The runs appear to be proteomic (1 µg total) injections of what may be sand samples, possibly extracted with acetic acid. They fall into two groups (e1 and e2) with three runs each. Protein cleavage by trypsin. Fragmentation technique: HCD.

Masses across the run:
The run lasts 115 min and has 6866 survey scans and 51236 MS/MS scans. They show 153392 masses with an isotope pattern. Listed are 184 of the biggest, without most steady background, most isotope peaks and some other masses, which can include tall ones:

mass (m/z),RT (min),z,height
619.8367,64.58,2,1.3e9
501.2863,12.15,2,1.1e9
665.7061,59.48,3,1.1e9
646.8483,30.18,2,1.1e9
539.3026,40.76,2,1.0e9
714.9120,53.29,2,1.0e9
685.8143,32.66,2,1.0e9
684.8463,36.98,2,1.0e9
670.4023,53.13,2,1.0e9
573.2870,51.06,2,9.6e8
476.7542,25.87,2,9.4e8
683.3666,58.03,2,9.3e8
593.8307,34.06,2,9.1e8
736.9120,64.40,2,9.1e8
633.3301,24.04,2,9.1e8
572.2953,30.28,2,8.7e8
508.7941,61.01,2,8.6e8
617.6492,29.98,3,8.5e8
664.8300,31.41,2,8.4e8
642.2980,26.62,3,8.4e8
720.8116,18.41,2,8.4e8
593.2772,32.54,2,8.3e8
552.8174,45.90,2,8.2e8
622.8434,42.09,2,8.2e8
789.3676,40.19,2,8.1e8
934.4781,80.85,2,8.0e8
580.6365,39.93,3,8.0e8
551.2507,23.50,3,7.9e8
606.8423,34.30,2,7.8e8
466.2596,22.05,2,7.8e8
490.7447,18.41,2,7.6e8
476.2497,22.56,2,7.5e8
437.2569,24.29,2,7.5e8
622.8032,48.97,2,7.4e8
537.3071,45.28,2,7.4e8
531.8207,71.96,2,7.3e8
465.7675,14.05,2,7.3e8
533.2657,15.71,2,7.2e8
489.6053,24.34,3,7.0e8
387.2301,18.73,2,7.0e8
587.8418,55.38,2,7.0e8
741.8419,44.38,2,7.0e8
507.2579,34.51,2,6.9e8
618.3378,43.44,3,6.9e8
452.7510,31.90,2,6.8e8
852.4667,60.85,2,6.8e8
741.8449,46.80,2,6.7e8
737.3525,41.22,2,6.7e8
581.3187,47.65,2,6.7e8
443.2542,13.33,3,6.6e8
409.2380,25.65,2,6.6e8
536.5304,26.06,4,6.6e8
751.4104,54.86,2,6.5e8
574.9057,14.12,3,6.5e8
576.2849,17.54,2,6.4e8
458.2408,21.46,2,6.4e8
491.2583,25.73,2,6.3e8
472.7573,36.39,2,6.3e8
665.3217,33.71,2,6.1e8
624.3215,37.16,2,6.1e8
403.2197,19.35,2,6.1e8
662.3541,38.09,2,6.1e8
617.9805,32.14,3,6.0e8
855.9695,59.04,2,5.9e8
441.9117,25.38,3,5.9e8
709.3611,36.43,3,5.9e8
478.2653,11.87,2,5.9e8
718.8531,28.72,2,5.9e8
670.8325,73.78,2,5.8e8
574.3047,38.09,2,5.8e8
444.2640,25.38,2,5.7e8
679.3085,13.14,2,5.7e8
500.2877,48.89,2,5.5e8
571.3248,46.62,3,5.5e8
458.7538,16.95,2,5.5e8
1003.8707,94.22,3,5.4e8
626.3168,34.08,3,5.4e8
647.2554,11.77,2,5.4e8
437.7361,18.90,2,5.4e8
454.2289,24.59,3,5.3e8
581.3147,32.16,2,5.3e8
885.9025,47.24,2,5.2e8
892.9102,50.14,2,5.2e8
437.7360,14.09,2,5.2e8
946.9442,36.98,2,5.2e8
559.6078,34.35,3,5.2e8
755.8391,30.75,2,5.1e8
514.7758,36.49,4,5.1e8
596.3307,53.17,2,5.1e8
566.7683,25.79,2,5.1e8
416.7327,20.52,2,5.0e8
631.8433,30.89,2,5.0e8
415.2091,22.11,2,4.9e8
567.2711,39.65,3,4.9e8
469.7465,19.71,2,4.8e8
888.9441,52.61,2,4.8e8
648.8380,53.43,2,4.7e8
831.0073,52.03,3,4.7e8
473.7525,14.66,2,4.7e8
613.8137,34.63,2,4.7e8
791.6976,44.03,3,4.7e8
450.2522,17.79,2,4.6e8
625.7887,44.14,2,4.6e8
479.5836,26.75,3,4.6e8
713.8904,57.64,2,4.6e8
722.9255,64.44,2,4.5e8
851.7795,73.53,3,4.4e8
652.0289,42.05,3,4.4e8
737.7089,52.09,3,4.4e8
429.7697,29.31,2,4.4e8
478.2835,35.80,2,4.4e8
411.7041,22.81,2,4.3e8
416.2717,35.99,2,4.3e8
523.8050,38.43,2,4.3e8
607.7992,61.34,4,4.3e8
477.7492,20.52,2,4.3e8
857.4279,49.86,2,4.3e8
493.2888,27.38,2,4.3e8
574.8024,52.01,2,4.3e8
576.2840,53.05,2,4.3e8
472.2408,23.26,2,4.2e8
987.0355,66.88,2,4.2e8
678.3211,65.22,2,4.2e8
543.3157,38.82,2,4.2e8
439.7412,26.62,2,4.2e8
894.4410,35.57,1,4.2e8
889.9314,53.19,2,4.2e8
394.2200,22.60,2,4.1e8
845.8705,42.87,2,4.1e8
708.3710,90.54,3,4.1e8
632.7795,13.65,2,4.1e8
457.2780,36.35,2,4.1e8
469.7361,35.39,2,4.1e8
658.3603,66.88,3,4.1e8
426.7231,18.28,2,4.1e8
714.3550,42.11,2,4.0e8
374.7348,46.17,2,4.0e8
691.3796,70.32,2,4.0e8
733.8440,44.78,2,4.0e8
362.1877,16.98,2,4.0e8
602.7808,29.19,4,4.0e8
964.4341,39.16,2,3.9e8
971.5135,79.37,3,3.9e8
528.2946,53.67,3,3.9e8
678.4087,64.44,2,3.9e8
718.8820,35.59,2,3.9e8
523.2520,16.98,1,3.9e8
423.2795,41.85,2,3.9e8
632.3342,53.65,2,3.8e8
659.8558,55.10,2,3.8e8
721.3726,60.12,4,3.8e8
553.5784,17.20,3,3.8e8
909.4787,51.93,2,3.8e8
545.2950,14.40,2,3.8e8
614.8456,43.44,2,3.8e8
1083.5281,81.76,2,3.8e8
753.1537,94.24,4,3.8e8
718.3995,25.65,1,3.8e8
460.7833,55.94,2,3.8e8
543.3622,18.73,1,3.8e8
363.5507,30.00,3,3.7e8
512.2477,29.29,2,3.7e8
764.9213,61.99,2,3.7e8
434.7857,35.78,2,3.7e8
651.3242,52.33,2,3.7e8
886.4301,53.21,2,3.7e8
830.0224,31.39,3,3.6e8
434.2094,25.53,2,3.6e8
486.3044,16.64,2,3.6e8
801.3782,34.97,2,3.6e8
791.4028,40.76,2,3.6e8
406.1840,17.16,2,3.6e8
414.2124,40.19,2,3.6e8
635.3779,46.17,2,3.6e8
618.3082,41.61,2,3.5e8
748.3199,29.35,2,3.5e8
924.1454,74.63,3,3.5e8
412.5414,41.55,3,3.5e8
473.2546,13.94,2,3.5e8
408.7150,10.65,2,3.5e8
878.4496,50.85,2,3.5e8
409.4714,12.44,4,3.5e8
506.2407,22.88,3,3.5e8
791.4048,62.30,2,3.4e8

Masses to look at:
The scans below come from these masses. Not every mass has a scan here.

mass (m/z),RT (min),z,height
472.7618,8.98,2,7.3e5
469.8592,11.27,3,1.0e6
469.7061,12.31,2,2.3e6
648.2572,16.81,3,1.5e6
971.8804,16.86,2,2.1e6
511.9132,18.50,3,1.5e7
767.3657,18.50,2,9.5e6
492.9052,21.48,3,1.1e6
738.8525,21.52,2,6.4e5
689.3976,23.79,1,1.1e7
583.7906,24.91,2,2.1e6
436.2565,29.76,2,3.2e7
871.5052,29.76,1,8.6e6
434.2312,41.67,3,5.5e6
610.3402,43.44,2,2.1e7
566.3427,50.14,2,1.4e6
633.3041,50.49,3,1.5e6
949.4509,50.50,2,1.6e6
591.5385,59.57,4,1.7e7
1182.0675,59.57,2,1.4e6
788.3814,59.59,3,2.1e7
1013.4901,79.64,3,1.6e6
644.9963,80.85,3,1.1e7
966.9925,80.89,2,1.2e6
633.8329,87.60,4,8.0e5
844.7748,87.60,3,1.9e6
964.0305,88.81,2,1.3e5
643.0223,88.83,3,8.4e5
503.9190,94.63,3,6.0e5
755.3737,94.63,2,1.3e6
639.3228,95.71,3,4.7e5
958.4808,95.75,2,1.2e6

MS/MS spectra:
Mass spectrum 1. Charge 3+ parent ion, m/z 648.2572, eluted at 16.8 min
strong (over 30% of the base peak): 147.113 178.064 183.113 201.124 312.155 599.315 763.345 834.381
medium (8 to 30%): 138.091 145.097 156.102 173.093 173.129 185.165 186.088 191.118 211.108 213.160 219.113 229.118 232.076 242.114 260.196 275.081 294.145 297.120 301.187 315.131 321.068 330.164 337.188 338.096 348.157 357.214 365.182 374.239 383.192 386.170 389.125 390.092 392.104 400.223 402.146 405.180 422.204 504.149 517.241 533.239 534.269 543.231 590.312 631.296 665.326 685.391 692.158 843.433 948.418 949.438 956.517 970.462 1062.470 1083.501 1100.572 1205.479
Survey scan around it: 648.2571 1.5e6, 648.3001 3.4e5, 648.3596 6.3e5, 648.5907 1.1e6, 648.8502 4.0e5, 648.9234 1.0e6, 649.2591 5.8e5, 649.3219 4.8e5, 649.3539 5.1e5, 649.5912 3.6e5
Assignments: 147.113: y1 +K, 260.196: y2 +L, 374.239: y3 +N, 534.269: y4 +C[Carbamidomethyl], 763.345: y6 +DN, 834.381: y7 +A, 948.418: y8 +N, 1062.470: y9 +N, 229.118: b2 +EV, 330.164: b3 +T, 357.214: y3-NH3, 517.241: y4-NH3, 631.296: y5-NH3, 1205.479: y10-NH3, 211.108: b2-H2O, 312.155: b3-H2O, 383.192: b4-H2O, 543.231: b5-H2O, 201.124: a2, 145.097: internal TA-CO, 173.093: internal TA, 186.088: internal NA, 232.076: internal AC[Carbamidomethyl], 275.081: internal C[Carbamidomethyl]N, 321.068: internal C[Carbamidomethyl]C[Carbamidomethyl], 389.125: internal C[Carbamidomethyl]NN, 392.104: internal AC[Carbamidomethyl]C[Carbamidomethyl], 504.149: internal DNC[Carbamidomethyl]N
Shortlist:
#1 EVTAC[Carbamidomethyl]C[Carbamidomethyl]C[Carbamidomethyl]NNADNC[Carbamidomethyl]NLK - 0.99

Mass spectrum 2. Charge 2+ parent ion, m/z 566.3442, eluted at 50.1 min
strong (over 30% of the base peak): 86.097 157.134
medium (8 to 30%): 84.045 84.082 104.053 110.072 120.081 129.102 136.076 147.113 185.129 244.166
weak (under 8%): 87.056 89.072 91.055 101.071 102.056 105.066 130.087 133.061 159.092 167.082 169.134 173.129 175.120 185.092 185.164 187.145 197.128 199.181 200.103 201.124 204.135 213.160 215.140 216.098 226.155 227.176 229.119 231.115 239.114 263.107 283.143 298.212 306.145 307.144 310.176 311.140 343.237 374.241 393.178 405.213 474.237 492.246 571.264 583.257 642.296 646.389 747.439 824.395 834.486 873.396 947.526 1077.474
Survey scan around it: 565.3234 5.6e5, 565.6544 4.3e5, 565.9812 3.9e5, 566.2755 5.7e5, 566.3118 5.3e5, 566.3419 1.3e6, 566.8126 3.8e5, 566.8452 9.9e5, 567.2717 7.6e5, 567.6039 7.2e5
Assignments: 147.113: y1 +K, 244.166: y2 +P, 343.237: y3 +V, 646.389: y6 +GFV, 747.439: y7 +T, 185.129: b2 +AL, 298.212: b3 +L, 129.102: y1-H2O, 130.087: y1-NH3, 226.155: y2-H2O, 157.134: a2, 169.134: internal VP-CO, 173.129: internal LS-CO, 197.128: internal VP, 199.181: internal LL-CO, 201.124: internal LS, 227.176: internal LL, 306.145: internal TGF, 393.178: internal STGF, 405.213: internal TGFV, 84.082: imm(K-NH3), 86.097: imm(L/I), 120.081: imm(F)
Shortlist:
#1 ALLSTGFVVPK - 0.99

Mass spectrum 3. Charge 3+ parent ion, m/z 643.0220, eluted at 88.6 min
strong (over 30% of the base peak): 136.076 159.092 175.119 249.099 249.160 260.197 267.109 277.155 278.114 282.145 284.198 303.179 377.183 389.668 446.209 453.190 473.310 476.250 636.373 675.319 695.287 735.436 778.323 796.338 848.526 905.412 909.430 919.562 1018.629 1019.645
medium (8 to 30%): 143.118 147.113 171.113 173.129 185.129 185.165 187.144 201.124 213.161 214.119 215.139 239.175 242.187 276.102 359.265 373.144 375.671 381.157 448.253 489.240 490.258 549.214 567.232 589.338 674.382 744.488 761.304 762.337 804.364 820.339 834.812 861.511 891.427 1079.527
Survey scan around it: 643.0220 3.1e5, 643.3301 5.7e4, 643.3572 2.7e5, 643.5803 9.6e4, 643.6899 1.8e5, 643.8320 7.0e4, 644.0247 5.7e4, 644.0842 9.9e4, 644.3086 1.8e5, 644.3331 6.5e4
Assignments: 147.113: y1 +K, 260.197: y2 +L, 359.265: y3 +V, 473.310: y4 +N, 636.373: y5 +Y, 735.436: y6 +V, 848.526: y7 +L, 919.562: y8 +A, 1018.629: y9 +V, 267.109: b2 +EH, 453.190: b3 +W, 567.232: b4 +N, 695.287: b5 +Q, 796.338: b6 +T, 909.430: b7 +I, 1079.527: b9 +VA, 242.187: y2-H2O, 249.099: b2-H2O, 778.323: b6-H2O, 389.668: b6-H2O++, 446.209: b7-H2O++, 143.118: internal VA-CO, 171.113: internal VA, 185.129: internal AL, 185.165: internal IV-CO, 187.144: internal TI-CO, 213.161: internal IV, 214.119: internal NV, 215.139: internal TI, 278.114: internal YN, 284.198: internal IVA, 377.183: internal VYN, 476.250: internal VYNV, 136.076: imm(Y), 159.092: imm(W)
Shortlist:
#1 EHWNQTIVALVYNVLK - 0.99

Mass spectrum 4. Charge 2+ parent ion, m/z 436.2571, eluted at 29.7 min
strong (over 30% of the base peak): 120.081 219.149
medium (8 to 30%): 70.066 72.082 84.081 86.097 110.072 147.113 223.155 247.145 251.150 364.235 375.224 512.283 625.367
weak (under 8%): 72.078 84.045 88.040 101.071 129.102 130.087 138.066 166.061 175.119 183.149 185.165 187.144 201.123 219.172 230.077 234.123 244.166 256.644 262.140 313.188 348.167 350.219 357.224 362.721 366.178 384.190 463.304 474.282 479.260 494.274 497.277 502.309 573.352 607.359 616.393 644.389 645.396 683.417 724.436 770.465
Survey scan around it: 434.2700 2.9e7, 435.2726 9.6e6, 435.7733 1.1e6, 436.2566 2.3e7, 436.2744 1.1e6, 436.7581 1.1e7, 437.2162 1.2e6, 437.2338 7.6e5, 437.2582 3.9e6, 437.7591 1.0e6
Assignments: 147.113: y1 +K, 262.140: y2 +D, 375.224: y3 +I, 512.283: y4 +H, 256.644: y4++, 625.367: y5 +I, 313.188: y5++, 724.436: y6 +V, 362.721: y6++, 247.145: b2 +FV, 129.102: y1-H2O, 130.087: y1-NH3, 494.274: y4-H2O, 607.359: y5-H2O, 219.149: a2, 223.155: internal IH-CO, 251.150: internal IH, 350.219: internal VIH, 364.235: internal IHI, 366.178: internal HID, 463.304: internal VIHI, 479.260: internal IHID, 72.082: imm(V), 84.081: imm(K-NH3), 86.097: imm(L/I), 88.040: imm(D), 110.072: imm(H), 120.081: imm(F)
Shortlist:
#1 FVIHIDK - 0.99

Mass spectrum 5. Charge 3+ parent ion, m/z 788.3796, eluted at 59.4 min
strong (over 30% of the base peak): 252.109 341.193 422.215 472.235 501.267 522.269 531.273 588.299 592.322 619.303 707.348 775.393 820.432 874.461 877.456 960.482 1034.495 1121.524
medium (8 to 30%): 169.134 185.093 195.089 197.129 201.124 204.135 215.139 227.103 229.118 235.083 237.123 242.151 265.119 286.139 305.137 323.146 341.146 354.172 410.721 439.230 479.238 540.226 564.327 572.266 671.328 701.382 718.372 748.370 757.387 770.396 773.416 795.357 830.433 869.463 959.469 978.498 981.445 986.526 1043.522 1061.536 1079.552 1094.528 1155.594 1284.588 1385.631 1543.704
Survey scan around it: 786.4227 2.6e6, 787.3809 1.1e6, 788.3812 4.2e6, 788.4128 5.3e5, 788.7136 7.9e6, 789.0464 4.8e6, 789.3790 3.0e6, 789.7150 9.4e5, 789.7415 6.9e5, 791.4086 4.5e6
Assignments: 204.135: y2 +GK, 341.193: y3 +H, 472.235: y4 +M, 619.303: y5 +F, 718.372: y6 +V, 775.393: y7 +G, 874.461: y8 +V, 1034.495: y9 +C[Carbamidomethyl], 1121.524: y10 +S, 1284.588: y11 +Y, 1385.631: y12 +T, 1543.704: y14 +GT, 252.109: b2 +HN, 323.146: b3 +A, 422.215: b4 +V, 479.238: b5 +G, 592.322: b6 +I, 707.348: b7 +D, 820.432: b8 +L, 410.721: b8++, 877.456: b9 +G, 439.230: b9++, 978.498: b10 +T, 1079.552: b11 +T, 235.083: b2-NH3, 305.137: b3-H2O, 960.482: b10-H2O, 1061.536: b11-H2O, 531.273: b11-H2O++, 564.327: a6, 195.089: internal HG, 201.124: internal ID-CO, 229.118: internal ID, 237.123: internal TY-CO, 265.119: internal TY, 286.139: internal GID
Shortlist:
#1 HNAVGIDLGTTYSC[Carbamidomethyl]VGVFMHGK - 0.99

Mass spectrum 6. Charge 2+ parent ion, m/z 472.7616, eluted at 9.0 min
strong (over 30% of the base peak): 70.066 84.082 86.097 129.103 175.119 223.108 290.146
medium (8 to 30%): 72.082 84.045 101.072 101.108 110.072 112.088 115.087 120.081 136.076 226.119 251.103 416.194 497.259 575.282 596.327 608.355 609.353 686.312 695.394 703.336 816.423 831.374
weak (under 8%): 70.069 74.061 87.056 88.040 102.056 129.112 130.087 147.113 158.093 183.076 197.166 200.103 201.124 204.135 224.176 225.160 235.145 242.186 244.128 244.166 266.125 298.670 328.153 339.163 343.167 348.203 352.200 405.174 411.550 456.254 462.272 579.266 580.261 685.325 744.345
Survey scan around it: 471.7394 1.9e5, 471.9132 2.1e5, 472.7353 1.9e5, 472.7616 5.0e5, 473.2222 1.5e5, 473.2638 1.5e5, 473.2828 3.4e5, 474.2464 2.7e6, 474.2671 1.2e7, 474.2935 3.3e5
Assignments: 175.119: y1 +R, 290.146: y2 +D, 703.336: y6, 816.423: y7 +L, 242.186: b2 +KL, 158.093: y1-NH3, 456.254: y4-H2O, 685.325: y6-H2O, 686.312: y6-NH3, 343.167: y6-H2O++, 224.176: b2-H2O, 225.160: b2-NH3, 101.108: a1, 84.082: imm(K-NH3), 86.097: imm(L/I), 87.056: imm(N), 88.040: imm(D), 112.088: imm(R-NH3), 129.112: imm(R)
Shortlist:
#1 KLNDALDR - 0.95

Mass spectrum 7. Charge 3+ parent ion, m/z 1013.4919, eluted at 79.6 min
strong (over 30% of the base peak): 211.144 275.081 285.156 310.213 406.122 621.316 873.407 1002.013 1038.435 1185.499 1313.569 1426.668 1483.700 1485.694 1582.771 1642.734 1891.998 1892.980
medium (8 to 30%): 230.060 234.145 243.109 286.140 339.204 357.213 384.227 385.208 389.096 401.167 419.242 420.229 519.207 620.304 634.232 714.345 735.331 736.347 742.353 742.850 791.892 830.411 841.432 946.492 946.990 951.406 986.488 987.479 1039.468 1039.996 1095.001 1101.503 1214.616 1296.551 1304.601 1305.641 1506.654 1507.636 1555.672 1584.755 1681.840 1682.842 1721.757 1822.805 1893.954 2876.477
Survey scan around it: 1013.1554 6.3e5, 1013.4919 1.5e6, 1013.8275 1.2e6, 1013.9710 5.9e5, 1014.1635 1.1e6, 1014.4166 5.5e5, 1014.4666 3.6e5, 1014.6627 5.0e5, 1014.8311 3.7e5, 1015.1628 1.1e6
Assignments: none made
Shortlist: no reliable match

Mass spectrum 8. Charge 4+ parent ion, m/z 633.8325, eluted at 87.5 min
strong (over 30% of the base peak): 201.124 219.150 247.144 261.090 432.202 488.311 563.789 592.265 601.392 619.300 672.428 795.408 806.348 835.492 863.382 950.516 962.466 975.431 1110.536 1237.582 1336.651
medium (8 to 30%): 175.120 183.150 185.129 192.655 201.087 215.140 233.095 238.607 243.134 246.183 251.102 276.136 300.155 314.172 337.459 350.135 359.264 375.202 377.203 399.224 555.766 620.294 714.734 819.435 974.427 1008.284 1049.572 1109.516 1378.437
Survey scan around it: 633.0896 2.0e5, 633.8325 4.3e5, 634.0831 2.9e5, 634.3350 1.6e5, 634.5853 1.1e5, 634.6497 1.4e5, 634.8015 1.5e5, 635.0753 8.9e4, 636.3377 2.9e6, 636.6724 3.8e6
Assignments: 246.183: y2 +VK, 359.264: y3 +L, 488.311: y4 +E, 601.392: y5 +I, 672.428: y6 +A, 835.492: y7 +Y, 950.516: y8 +D, 247.144: b2 +VF, 375.202: b3 +Q, 1109.516: b9, 1237.582: b10 +Q, 619.300: b10++, 1336.651: b11 +V, 962.466: b8-H2O, 219.150: a2, 185.129: internal AI, 215.140: internal IE-CO, 243.134: internal IE, 276.136: internal FQ, 314.172: internal AIE, 350.135: internal DYA
Shortlist:
#1 VFQPIHEEEQVFVDYAIELVK - 0.99

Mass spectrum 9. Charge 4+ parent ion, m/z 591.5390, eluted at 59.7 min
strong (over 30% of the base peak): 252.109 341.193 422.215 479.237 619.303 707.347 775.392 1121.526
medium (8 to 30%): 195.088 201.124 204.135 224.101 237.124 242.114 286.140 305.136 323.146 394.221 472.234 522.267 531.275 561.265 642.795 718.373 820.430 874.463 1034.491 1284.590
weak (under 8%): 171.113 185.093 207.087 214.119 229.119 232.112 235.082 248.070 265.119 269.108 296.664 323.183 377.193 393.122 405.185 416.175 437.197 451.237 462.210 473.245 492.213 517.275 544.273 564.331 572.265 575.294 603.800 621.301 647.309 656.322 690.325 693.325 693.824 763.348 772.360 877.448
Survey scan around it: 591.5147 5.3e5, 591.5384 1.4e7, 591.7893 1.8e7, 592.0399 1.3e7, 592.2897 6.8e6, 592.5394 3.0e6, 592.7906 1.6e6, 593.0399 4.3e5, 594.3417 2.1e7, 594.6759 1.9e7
Same neutral mass as scan 5, in a different charge state and at about the same time. Shared peaks include that scan's y4, y5, y6, y7, y8, y9, y10 and y11.
Assignments: 204.135: y2 +GK, 341.193: y3 +H, 472.234: y4 +M, 619.303: y5 +F, 718.373: y6 +V, 775.392: y7 +G, 874.463: y8 +V, 1034.491: y9 +C[Carbamidomethyl], 1121.526: y10 +S, 561.265: y10++, 1284.590: y11 +Y, 642.795: y11++, 693.325: y12++ +T, 772.360: y14++ +GT, 252.109: b2 +HN, 323.146: b3 +A, 422.215: b4 +V, 479.237: b5 +G, 296.664: b6++ +I, 707.347: b7 +D, 820.430: b8 +L, 877.448: b9 +G, 323.183: y3-H2O, 763.348: y14-H2O++, 235.082: b2-NH3, 305.136: b3-H2O, 405.185: b4-NH3, 462.210: b5-NH3, 575.294: b6-NH3, 690.325: b7-NH3, 531.275: b11-H2O++, 656.322: b13-H2O++, 394.221: a4, 171.113: internal AV, 195.088: internal HG, 201.124: internal ID-CO, 229.119: internal ID, 237.124: internal TY-CO, 248.070: internal SC[Carbamidomethyl], 265.119: internal TY, 269.108: internal MH, 286.140: internal GID, 416.175: internal FMH, 693.824: y12++ isotope
Shortlist:
#1 HNAVGIDLGTTYSC[Carbamidomethyl]VGVFMHGK - 0.99

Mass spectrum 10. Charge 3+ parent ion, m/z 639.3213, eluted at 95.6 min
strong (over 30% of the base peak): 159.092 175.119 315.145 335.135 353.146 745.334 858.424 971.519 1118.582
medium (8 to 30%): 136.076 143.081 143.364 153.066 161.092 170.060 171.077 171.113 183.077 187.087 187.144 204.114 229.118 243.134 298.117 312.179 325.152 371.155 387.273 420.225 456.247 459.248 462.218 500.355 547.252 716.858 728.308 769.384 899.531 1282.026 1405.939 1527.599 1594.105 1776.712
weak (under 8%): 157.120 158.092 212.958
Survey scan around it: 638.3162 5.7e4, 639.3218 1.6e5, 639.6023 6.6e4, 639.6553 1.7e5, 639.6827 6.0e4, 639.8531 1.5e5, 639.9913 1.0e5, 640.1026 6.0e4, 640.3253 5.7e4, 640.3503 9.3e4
Assignments: 175.119: y1 +R, 312.179: y2 +H, 459.248: y3 +F, 745.334: y6 +GND, 858.424: y7 +L, 971.519: y8 +L, 1118.582: y9 +F, 716.858: y11++ +WQ, 183.077: b2 +[Gln->pyro-Glu]-QA, 371.155: b4 +ST, 158.092: y1-NH3, 728.308: y6-NH3, 353.146: b4-H2O, 171.113: internal LG, 315.145: internal WQ, 462.218: internal WQF, 159.092: imm(W)
Shortlist:
#1 [Gln->pyro-Glu]-QASTIWQFLLGNDFHR - 0.99

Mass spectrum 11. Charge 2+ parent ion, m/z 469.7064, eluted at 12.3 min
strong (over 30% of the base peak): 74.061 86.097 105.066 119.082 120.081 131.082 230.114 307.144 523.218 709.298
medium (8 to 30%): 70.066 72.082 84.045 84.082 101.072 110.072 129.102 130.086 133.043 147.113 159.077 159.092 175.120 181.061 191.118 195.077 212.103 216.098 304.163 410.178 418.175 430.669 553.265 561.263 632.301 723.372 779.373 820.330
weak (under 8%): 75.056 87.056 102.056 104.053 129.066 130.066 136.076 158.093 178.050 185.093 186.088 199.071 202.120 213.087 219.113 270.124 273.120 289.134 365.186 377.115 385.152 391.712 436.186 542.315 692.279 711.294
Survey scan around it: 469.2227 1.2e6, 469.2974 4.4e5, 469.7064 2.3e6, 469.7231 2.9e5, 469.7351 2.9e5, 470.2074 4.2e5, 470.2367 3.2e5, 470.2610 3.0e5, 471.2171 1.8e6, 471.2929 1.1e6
Assignments: 147.113: y1 +K, 307.144: y2 +C[Carbamidomethyl], 436.186: y3 +E, 523.218: y4 +S, 709.298: y5 +W, 230.114: b2 +TQ, 129.102: y1-H2O, 130.086: y1-NH3, 289.134: y2-H2O, 418.175: y3-H2O, 692.279: y5-NH3, 820.330: y6-NH3, 410.178: y6-H2O++, 212.103: b2-H2O, 213.087: b2-NH3, 74.061: a1, 202.120: a2, 377.115: internal SEC[Carbamidomethyl], 84.045: imm(E-H2O), 84.082: imm(K-NH3), 101.072: imm(Q), 102.056: imm(E), 133.043: imm(C(cam)), 159.092: imm(W)
Shortlist:
#1 TQWSEC[Carbamidomethyl]K - 0.99

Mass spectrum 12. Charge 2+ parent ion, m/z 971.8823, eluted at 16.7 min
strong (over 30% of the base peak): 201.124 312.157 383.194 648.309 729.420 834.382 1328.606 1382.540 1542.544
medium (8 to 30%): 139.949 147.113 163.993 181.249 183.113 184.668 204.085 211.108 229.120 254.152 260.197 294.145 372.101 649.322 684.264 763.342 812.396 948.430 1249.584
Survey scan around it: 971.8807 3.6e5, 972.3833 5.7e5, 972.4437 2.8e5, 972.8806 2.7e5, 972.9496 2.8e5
Same neutral mass as scan 1, at another charge and at about the same time. Recurring here: scan 1's b2, y1, y2, y6, y7 and y8.
Assignments: 147.113: y1 +K, 260.197: y2 +L, 648.309: y5 +NC[Carbamidomethyl]N, 763.342: y6 +D, 834.382: y7 +A, 948.430: y8 +N, 1382.540: y11 +C[Carbamidomethyl]C[Carbamidomethyl]N, 1542.544: y12 +C[Carbamidomethyl], 229.120: b2 +EV, 211.108: b2-H2O, 312.157: b3-H2O, 383.194: b4-H2O, 201.124: a2
Shortlist:
#1 EVTAC[Carbamidomethyl]C[Carbamidomethyl]C[Carbamidomethyl]NNADNC[Carbamidomethyl]NLK - 0.99

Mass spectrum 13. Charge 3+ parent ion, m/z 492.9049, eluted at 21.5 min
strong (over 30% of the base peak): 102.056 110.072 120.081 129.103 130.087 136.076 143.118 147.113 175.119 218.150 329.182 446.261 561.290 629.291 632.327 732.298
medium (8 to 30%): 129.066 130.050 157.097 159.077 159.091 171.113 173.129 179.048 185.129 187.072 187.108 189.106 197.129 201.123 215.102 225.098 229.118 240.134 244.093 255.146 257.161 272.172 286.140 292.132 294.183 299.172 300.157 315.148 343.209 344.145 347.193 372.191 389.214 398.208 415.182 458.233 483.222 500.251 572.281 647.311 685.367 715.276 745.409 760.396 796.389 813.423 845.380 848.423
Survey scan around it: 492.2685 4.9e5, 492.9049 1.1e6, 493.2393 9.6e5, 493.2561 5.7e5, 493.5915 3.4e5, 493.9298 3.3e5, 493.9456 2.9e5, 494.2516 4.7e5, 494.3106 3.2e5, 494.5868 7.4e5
Assignments: 147.113: y1 +K, 218.150: y2 +A, 347.193: y3 +E, 446.261: y4 +V, 561.290: y5 +D, 632.327: y6 +A, 745.409: y7 +L, 848.423: y8 +C, 257.161: b2 +KQ, 372.191: b3 +D, 500.251: b4 +Q, 629.291: b5 +E, 315.148: b5++, 732.298: b6 +C, 845.380: b7 +L, 129.103: y1-H2O, 130.087: y1-NH3, 201.123: y2-NH3, 329.182: y3-H2O, 240.134: b2-NH3, 120.081: b2-H2O++, 483.222: b4-NH3, 715.276: b6-NH3, 159.077: internal AD-CO, 185.129: internal LA, 187.072: internal AD, 187.108: internal DV-CO, 215.102: internal DV, 229.118: internal VE, 244.093: internal QD, 286.140: internal ADV, 300.157: internal LAD, 344.145: internal DVE, 415.182: internal ADVE, 102.056: imm(E)
Shortlist:
#1 KQDQECLADVEAK - 0.99

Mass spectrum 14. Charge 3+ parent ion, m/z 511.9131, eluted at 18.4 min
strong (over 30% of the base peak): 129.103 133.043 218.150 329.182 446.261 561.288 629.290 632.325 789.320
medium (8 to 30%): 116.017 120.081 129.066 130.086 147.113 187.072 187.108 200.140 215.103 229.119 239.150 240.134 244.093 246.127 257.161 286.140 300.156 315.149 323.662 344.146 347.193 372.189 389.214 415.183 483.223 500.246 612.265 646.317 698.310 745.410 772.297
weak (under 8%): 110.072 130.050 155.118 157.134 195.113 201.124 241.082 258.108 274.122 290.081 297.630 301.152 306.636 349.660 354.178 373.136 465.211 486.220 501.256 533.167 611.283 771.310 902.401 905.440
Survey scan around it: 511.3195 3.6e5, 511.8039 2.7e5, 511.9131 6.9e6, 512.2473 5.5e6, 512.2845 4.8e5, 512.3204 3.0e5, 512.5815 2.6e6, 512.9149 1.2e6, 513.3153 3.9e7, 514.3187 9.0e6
Compared with scan 13, the neutral mass is about 57.02 Da heavier. The peaks in common include scan 13's b5++, y1, y2, y3, y4, y5, y6 and y7. Moved by the same mass: scan 13's b6 to 789.320, b7 to 902.401, y8 to 905.440.
Assignments: 147.113: y1 +K, 218.150: y2 +A, 347.193: y3 +E, 446.261: y4 +V, 561.288: y5 +D, 632.325: y6 +A, 745.410: y7 +L, 905.440: y8 +C[Carbamidomethyl], 257.161: b2 +KQ, 372.189: b3 +D, 500.246: b4 +Q, 629.290: b5 +E, 315.149: b5++, 789.320: b6 +C[Carbamidomethyl], 902.401: b7 +L, 129.103: y1-H2O, 130.086: y1-NH3, 200.140: y2-H2O, 201.124: y2-NH3, 329.182: y3-H2O, 239.150: b2-H2O, 240.134: b2-NH3, 354.178: b3-H2O, 483.223: b4-NH3, 611.283: b5-H2O, 612.265: b5-NH3, 306.636: b5-NH3++, 771.310: b6-H2O, 772.297: b6-NH3, 187.072: internal AD, 187.108: internal DV-CO, 215.103: internal DV, 229.119: internal VE, 244.093: internal QD, 246.127: internal C[Carbamidomethyl]L-CO, 258.108: internal QE, 274.122: internal C[Carbamidomethyl]L, 286.140: internal ADV, 290.081: internal EC[Carbamidomethyl], 300.156: internal LAD, 344.146: internal DVE, 373.136: internal DQE, 415.183: internal ADVE, 533.167: internal DQEC[Carbamidomethyl], 133.043: imm(C(cam))
Shortlist:
#1 KQDQEC[Carbamidomethyl]LADVEAK - 0.99

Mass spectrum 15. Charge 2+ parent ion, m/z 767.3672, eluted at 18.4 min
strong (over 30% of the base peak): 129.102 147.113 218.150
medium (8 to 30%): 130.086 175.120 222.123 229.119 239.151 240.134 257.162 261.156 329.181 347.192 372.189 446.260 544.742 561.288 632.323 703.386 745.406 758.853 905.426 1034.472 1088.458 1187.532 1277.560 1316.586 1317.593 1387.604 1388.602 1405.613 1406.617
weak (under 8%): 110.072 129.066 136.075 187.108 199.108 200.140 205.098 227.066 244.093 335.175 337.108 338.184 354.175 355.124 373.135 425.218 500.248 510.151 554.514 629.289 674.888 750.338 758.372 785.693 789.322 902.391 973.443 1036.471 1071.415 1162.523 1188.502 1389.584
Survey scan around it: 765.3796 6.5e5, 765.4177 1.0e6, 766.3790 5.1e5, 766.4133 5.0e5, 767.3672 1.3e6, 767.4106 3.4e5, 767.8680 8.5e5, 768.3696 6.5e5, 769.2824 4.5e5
The same neutral mass as scan 14, at another charge and at about the same time. The peaks in common include that scan's y1, y2, y3, y4, y5, y6, y7 and y8.
Assignments: 147.113: y1 +K, 218.150: y2 +A, 347.192: y3 +E, 446.260: y4 +V, 561.288: y5 +D, 632.323: y6 +A, 745.406: y7 +L, 905.426: y8 +C[Carbamidomethyl], 1034.472: y9 +E, 1162.523: y10 +Q, 1277.560: y11 +D, 1405.613: y12 +Q, 257.162: b2 +KQ, 372.189: b3 +D, 500.248: b4 +Q, 629.289: b5 +E, 789.322: b6 +C[Carbamidomethyl], 902.391: b7 +L, 973.443: b8 +A, 1088.458: b9 +D, 544.742: b9++, 1187.532: b10 +V, 1316.586: b11 +E, 1387.604: b12 +A, 129.102: y1-H2O, 130.086: y1-NH3, 200.140: y2-H2O, 329.181: y3-H2O, 1388.602: y12-NH3, 239.151: b2-H2O, 240.134: b2-NH3, 354.175: b3-H2O, 758.372: precursor-H2O++, 758.853: precursor-NH3++, 229.119: internal VE, 244.093: internal QD, 355.124: internal DQE-H2O, 373.135: internal DQE, 1317.593: b11 isotope, 1406.617: y12 isotope
Shortlist:
#1 KQDQEC[Carbamidomethyl]LADVEAK - 0.99

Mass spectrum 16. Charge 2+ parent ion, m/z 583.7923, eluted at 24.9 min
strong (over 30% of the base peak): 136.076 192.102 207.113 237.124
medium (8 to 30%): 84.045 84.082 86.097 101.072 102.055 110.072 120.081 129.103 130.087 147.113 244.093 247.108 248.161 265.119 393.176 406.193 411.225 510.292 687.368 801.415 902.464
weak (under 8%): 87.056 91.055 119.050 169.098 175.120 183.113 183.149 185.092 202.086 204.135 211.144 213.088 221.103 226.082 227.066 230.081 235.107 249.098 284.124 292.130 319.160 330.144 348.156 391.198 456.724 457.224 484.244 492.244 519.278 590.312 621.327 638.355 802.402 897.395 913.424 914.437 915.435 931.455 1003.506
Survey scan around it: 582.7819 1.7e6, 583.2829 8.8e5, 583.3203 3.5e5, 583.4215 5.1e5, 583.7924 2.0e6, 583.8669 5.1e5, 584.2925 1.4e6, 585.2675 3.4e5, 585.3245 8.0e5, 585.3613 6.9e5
Assignments: 147.113: y1 +K, 248.161: y2 +T, 411.225: y3 +Y, 510.292: y4 +V, 638.355: y5 +Q, 801.415: y6 +Y, 902.464: y7 +T, 1003.506: y8 +T, 265.119: b2 +YT, 129.103: y1-H2O, 130.087: y1-NH3, 621.327: y5-NH3, 247.108: b2-H2O, 348.156: b3-H2O, 237.124: a2, 391.198: internal YQV, 393.176: internal TYQ, 492.244: internal TYQV, 84.045: imm(Q-NH3), 84.082: imm(K-NH3), 101.072: imm(Q), 136.076: imm(Y)
Shortlist:
#1 YTTYQVYTK - 0.99

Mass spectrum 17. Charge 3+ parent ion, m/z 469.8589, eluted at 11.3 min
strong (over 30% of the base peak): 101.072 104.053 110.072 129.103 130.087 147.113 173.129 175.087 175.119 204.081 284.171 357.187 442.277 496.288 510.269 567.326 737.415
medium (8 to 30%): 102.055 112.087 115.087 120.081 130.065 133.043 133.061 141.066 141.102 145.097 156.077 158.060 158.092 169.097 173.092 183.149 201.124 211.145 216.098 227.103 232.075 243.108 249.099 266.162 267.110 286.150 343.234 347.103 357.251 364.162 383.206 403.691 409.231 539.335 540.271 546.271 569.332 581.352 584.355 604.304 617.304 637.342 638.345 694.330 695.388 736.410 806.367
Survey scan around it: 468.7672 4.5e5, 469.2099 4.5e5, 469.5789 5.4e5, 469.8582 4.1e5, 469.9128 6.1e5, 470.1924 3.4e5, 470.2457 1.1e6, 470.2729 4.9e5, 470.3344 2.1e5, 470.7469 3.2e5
Assignments: 147.113: y1 +K, 284.171: y2 +H, 546.271: y4 +FD, 617.304: y5 +A, 232.075: b2 +C[Carbamidomethyl]A, 347.103: b3 +D, 129.103: y1-H2O, 130.087: y1-NH3, 266.162: y2-H2O, 133.043: a1, 204.081: a2, 243.108: internal QGG, 101.072: imm(Q), 110.072: imm(H), 120.081: imm(F)
Shortlist:
#1 C[Carbamidomethyl]ADQGGSDAFDHK - 0.99

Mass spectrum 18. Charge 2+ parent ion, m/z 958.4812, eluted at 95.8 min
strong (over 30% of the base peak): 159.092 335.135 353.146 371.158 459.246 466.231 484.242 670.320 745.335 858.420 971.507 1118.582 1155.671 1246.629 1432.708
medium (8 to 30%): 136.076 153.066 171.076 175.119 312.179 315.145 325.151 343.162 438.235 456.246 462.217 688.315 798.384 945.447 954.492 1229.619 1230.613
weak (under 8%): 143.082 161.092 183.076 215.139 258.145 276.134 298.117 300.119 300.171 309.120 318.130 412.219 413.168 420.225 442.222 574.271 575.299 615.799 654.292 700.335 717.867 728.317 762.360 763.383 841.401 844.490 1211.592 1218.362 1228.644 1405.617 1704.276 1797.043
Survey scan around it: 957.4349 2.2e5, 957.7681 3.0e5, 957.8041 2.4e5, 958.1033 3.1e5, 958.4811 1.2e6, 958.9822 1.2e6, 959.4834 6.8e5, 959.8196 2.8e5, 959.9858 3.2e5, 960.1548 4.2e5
The same neutral mass as scan 10, at another charge and at about the same time. Recurring here: scan 10's b4, y1, y2, y3, y6, y7, y8 and y9.
Assignments: 175.119: y1 +R, 312.179: y2 +H, 459.246: y3 +F, 574.271: y4 +D, 688.315: y5 +N, 745.335: y6 +G, 858.420: y7 +L, 971.507: y8 +L, 1118.582: y9 +F, 1246.629: y10 +Q, 1432.708: y11 +W, 183.076: b2 +[Gln->pyro-Glu]-QA, 371.158: b4 +ST, 484.242: b5 +I, 670.320: b6 +W, 798.384: b7 +Q, 945.447: b8 +F, 1228.644: b11 +LLG, 442.222: y3-NH3, 728.317: y6-NH3, 841.401: y7-NH3, 954.492: y8-NH3, 1229.619: y10-NH3, 353.146: b4-H2O, 466.231: b5-H2O, 1211.592: b11-NH3, 343.162: a4, 456.246: a5, 215.139: internal TI, 276.134: internal QF, 300.171: internal IW, 315.145: internal WQ, 462.217: internal WQF, 575.299: internal IWQF, 159.092: imm(W), 1230.613: y10-NH3 isotope
Shortlist:
#1 [Gln->pyro-Glu]-QASTIWQFLLGNDFHR - 0.99

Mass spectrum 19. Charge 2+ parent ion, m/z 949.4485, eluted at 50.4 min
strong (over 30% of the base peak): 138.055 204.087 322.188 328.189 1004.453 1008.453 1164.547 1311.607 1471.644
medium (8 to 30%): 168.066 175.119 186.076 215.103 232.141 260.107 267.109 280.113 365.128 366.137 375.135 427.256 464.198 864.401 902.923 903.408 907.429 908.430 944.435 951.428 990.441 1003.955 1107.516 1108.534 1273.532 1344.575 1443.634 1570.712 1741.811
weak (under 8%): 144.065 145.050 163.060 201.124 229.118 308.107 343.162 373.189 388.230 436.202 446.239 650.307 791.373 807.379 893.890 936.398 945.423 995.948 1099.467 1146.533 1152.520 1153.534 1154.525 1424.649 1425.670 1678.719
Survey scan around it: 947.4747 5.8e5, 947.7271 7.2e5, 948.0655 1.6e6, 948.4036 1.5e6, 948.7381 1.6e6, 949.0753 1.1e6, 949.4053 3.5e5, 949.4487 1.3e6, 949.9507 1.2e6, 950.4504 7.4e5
Assignments: 175.119: y1 +R, 232.141: y2 +G, 388.230: y4 +GV, 807.379: y8, 864.401: y9 +G, 951.428: y10 +S, 1008.453: y11 +G, 1107.516: y12 +V, 1164.547: y13 +G, 1311.607: y14 +F, 1471.644: y15 +C[Carbamidomethyl], 1570.712: y16 +V, 215.103: b2 +VD, 328.189: b3 +I, 427.256: b4 +V, 791.373: b7 +C[Carbamidomethyl]FG, 990.441: y11-H2O, 1146.533: y13-H2O, 201.124: internal DI-CO, 229.118: internal DI, 260.107: internal VC[Carbamidomethyl], 280.113: internal C[Carbamidomethyl]F-CO, 308.107: internal C[Carbamidomethyl]F, 365.128: internal C[Carbamidomethyl]FG, 373.189: internal IVC[Carbamidomethyl], 464.198: internal VC[Carbamidomethyl]FG
Shortlist:
#1 VDIVC[Carbamidomethyl]FGVGSGGTC[Carbamidomethyl]TGVGR - 0.99

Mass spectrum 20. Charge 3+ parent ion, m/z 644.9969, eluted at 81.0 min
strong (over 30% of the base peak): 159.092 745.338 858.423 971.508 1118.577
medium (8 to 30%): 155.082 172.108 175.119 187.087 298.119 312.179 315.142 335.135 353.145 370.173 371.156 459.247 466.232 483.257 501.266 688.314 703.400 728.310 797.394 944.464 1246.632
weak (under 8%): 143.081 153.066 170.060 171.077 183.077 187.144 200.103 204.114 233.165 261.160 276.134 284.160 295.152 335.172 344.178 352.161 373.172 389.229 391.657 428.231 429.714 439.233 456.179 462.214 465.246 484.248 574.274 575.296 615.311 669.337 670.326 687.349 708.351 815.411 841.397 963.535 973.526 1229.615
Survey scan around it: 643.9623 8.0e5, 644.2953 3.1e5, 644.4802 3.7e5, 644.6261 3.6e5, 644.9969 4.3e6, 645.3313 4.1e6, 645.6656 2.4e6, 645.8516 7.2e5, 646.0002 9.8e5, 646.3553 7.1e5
Relative to scan 18, the neutral mass is about 17.02 Da heavier. The peaks in common include scan 18's y3, y4, y5, y6, y7, y8, y9 and y10. Moved by the same mass: scan 18's b2 to 200.103, b5 to 501.266, b6 to 687.349, b7 to 815.411.
Assignments: 175.119: y1 +R, 312.179: y2 +H, 459.247: y3 +F, 574.274: y4 +D, 688.314: y5 +N, 745.338: y6 +G, 373.172: y6++, 858.423: y7 +L, 429.714: y7++, 971.508: y8 +L, 1118.577: y9 +F, 1246.632: y10 +Q, 200.103: b2 +QA, 501.266: b5 +STI, 687.349: b6 +W, 815.411: b7 +Q, 295.152: y2-NH3, 728.310: y6-NH3, 841.397: y7-NH3, 1229.615: y10-NH3, 615.311: y10-NH3++, 708.351: y11-NH3++, 183.077: b2-NH3, 370.173: b4-H2O, 371.156: b4-NH3, 483.257: b5-H2O, 669.337: b6-H2O, 670.326: b6-NH3, 797.394: b7-H2O, 944.464: b8-H2O, 172.108: a2, 233.165: internal FL-CO, 261.160: internal FL, 276.134: internal QF, 428.231: internal IWQ, 462.214: internal WQF, 575.296: internal IWQF, 159.092: imm(W)
Shortlist:
#1 QASTIWQFLLGNDFHR - 0.99

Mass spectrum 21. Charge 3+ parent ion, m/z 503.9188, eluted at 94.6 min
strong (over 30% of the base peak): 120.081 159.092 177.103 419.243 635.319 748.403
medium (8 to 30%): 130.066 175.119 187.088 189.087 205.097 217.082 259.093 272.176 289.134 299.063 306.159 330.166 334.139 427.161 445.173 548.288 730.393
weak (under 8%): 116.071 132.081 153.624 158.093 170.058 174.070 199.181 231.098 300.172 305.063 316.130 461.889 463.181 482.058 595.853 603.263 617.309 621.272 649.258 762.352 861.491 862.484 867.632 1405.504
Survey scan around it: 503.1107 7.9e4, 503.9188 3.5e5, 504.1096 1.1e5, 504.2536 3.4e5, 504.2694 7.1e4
Assignments: 175.119: y1 +R, 306.159: y2 +M, 419.243: y3 +I, 548.288: y4 +E, 635.319: y5 +S, 748.403: y6 +L, 861.491: y7 +L, 205.097: b2 +GF, 334.139: b3 +E, 463.181: b4 +E, 649.258: b5 +W, 762.352: b6 +L, 158.093: y1-NH3, 289.134: y2-NH3, 617.309: y5-H2O, 730.393: y6-H2O, 187.088: b2-H2O, 316.130: b3-H2O, 445.173: b4-H2O, 177.103: a2, 189.087: internal SE-CO, 217.082: internal SE, 231.098: internal EE-CO, 259.093: internal EE, 272.176: internal WL-CO, 300.172: internal WL, 330.166: internal LSE, 120.081: imm(F), 159.092: imm(W)
Shortlist:
#1 GFEEWLLSEIMR - 0.99

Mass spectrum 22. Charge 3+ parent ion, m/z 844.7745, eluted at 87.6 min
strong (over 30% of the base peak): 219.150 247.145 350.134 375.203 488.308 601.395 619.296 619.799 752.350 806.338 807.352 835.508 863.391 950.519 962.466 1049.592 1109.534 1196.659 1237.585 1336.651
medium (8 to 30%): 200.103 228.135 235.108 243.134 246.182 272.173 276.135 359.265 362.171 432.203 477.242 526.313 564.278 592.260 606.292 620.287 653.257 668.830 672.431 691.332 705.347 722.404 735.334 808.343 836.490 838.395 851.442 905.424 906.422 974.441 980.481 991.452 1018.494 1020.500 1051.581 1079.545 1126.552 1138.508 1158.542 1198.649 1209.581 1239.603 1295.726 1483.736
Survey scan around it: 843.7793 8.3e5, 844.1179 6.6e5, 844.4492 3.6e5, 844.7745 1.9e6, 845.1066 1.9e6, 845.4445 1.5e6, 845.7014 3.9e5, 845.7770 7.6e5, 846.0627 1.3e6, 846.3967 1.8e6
The same neutral mass as scan 8, at another charge and at about the same time. Recurring here: that scan's b10++, b11, y2, y3, y4, y5, y6 and y8.
Assignments: 246.182: y2 +VK, 359.265: y3 +L, 488.308: y4 +E, 601.395: y5 +I, 672.431: y6 +A, 950.519: y8 +DY, 1049.592: y9 +V, 1196.659: y10 +F, 1295.726: y11 +V, 247.145: b2 +VF, 375.203: b3 +Q, 722.404: b6 +PIH, 851.442: b7 +E, 980.481: b8 +E, 1109.534: b9 +E, 1237.585: b10 +Q, 619.296: b10++, 1336.651: b11 +V, 668.830: b11++, 1483.736: b12 +F, 962.466: b8-H2O, 219.150: a2, 228.135: internal QV, 235.108: internal YA, 243.134: internal IE, 276.135: internal FQ, 350.134: internal DYA, 362.171: internal FVD, 606.292: internal PIHEE, 735.334: internal PIHEEE, 619.799: b10++ isotope
Shortlist:
#1 VFQPIHEEEQVFVDYAIELVK - 0.99

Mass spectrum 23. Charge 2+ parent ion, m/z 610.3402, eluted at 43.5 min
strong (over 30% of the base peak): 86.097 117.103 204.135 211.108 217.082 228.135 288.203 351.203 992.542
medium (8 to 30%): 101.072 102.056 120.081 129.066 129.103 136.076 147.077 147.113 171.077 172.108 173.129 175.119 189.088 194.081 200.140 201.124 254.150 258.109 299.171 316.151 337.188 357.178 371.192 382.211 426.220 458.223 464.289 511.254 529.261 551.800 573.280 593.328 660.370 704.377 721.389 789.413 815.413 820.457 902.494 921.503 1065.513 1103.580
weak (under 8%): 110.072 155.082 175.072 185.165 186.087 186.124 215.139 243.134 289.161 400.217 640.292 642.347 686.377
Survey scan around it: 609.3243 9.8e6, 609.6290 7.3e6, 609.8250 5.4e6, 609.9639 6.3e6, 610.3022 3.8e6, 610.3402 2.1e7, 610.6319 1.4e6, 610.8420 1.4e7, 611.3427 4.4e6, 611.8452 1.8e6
Assignments: 147.113: y1 +K, 204.135: y2 +G, 351.203: y3 +F, 464.289: y4 +I, 593.328: y5 +E, 721.389: y6 +Q, 820.457: y7 +V, 921.503: y8 +T, 992.542: y9 +A, 228.135: b2 +VQ, 299.171: b3 +A, 400.217: b4 +T, 129.103: y1-H2O, 186.124: y2-H2O, 1103.580: y10-NH3, 551.800: y10-H2O++, 211.108: b2-NH3, 382.211: b4-H2O, 200.140: a2, 173.129: internal TV-CO, 201.124: internal TV, 215.139: internal EI-CO, 243.134: internal EI, 258.109: internal QE, 357.178: internal VQE, 371.192: internal QEI, 458.223: internal TVQE, 86.097: imm(L/I), 101.072: imm(Q), 102.056: imm(E), 120.081: imm(F)
Shortlist:
#1 VQATVQEIFGK - 0.99
Apparently also in the isolation window: SEVLESVADIR (2+, m/z 609.32): 175.119: y1, 217.082: b2, 288.203: y2, 316.151: b3, 660.370: y6, 789.413: y7, 815.413: b8, 902.494: y8

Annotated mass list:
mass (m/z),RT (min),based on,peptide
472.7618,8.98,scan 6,KLNDALDR
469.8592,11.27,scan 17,C[Carbamidomethyl]ADQGGSDAFDHK
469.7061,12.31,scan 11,TQWSEC[Carbamidomethyl]K
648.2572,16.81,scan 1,EVTAC[Carbamidomethyl]C[Carbamidomethyl]C[Carbamidomethyl]NNADNC[Carbamidomethyl]NLK
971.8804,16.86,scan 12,EVTAC[Carbamidomethyl]C[Carbamidomethyl]C[Carbamidomethyl]NNADNC[Carbamidomethyl]NLK
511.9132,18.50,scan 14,KQDQEC[Carbamidomethyl]LADVEAK
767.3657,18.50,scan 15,KQDQEC[Carbamidomethyl]LADVEAK
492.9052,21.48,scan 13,KQDQECLADVEAK
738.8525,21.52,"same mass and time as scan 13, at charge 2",KQDQECLADVEAK
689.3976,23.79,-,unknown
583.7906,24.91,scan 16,YTTYQVYTK
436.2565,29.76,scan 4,FVIHIDK
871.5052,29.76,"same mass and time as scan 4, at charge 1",FVIHIDK
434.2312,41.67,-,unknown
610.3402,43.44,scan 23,VQATVQEIFGK
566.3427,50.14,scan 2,ALLSTGFVVPK
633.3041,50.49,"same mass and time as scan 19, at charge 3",VDIVC[Carbamidomethyl]FGVGSGGTC[Carbamidomethyl]TGVGR
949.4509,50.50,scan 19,VDIVC[Carbamidomethyl]FGVGSGGTC[Carbamidomethyl]TGVGR
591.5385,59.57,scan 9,HNAVGIDLGTTYSC[Carbamidomethyl]VGVFMHGK
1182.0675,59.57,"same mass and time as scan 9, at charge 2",HNAVGIDLGTTYSC[Carbamidomethyl]VGVFMHGK
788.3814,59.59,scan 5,HNAVGIDLGTTYSC[Carbamidomethyl]VGVFMHGK
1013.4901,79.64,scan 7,unknown
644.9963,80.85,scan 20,QASTIWQFLLGNDFHR
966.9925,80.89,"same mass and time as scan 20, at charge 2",QASTIWQFLLGNDFHR
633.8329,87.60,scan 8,VFQPIHEEEQVFVDYAIELVK
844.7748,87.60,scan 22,VFQPIHEEEQVFVDYAIELVK
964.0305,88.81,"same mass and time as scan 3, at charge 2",EHWNQTIVALVYNVLK
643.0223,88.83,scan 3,EHWNQTIVALVYNVLK
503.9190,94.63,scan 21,GFEEWLLSEIMR
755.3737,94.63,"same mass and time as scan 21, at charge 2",GFEEWLLSEIMR
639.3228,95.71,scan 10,[Gln->pyro-Glu]-QASTIWQFLLGNDFHR
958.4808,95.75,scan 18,[Gln->pyro-Glu]-QASTIWQFLLGNDFHR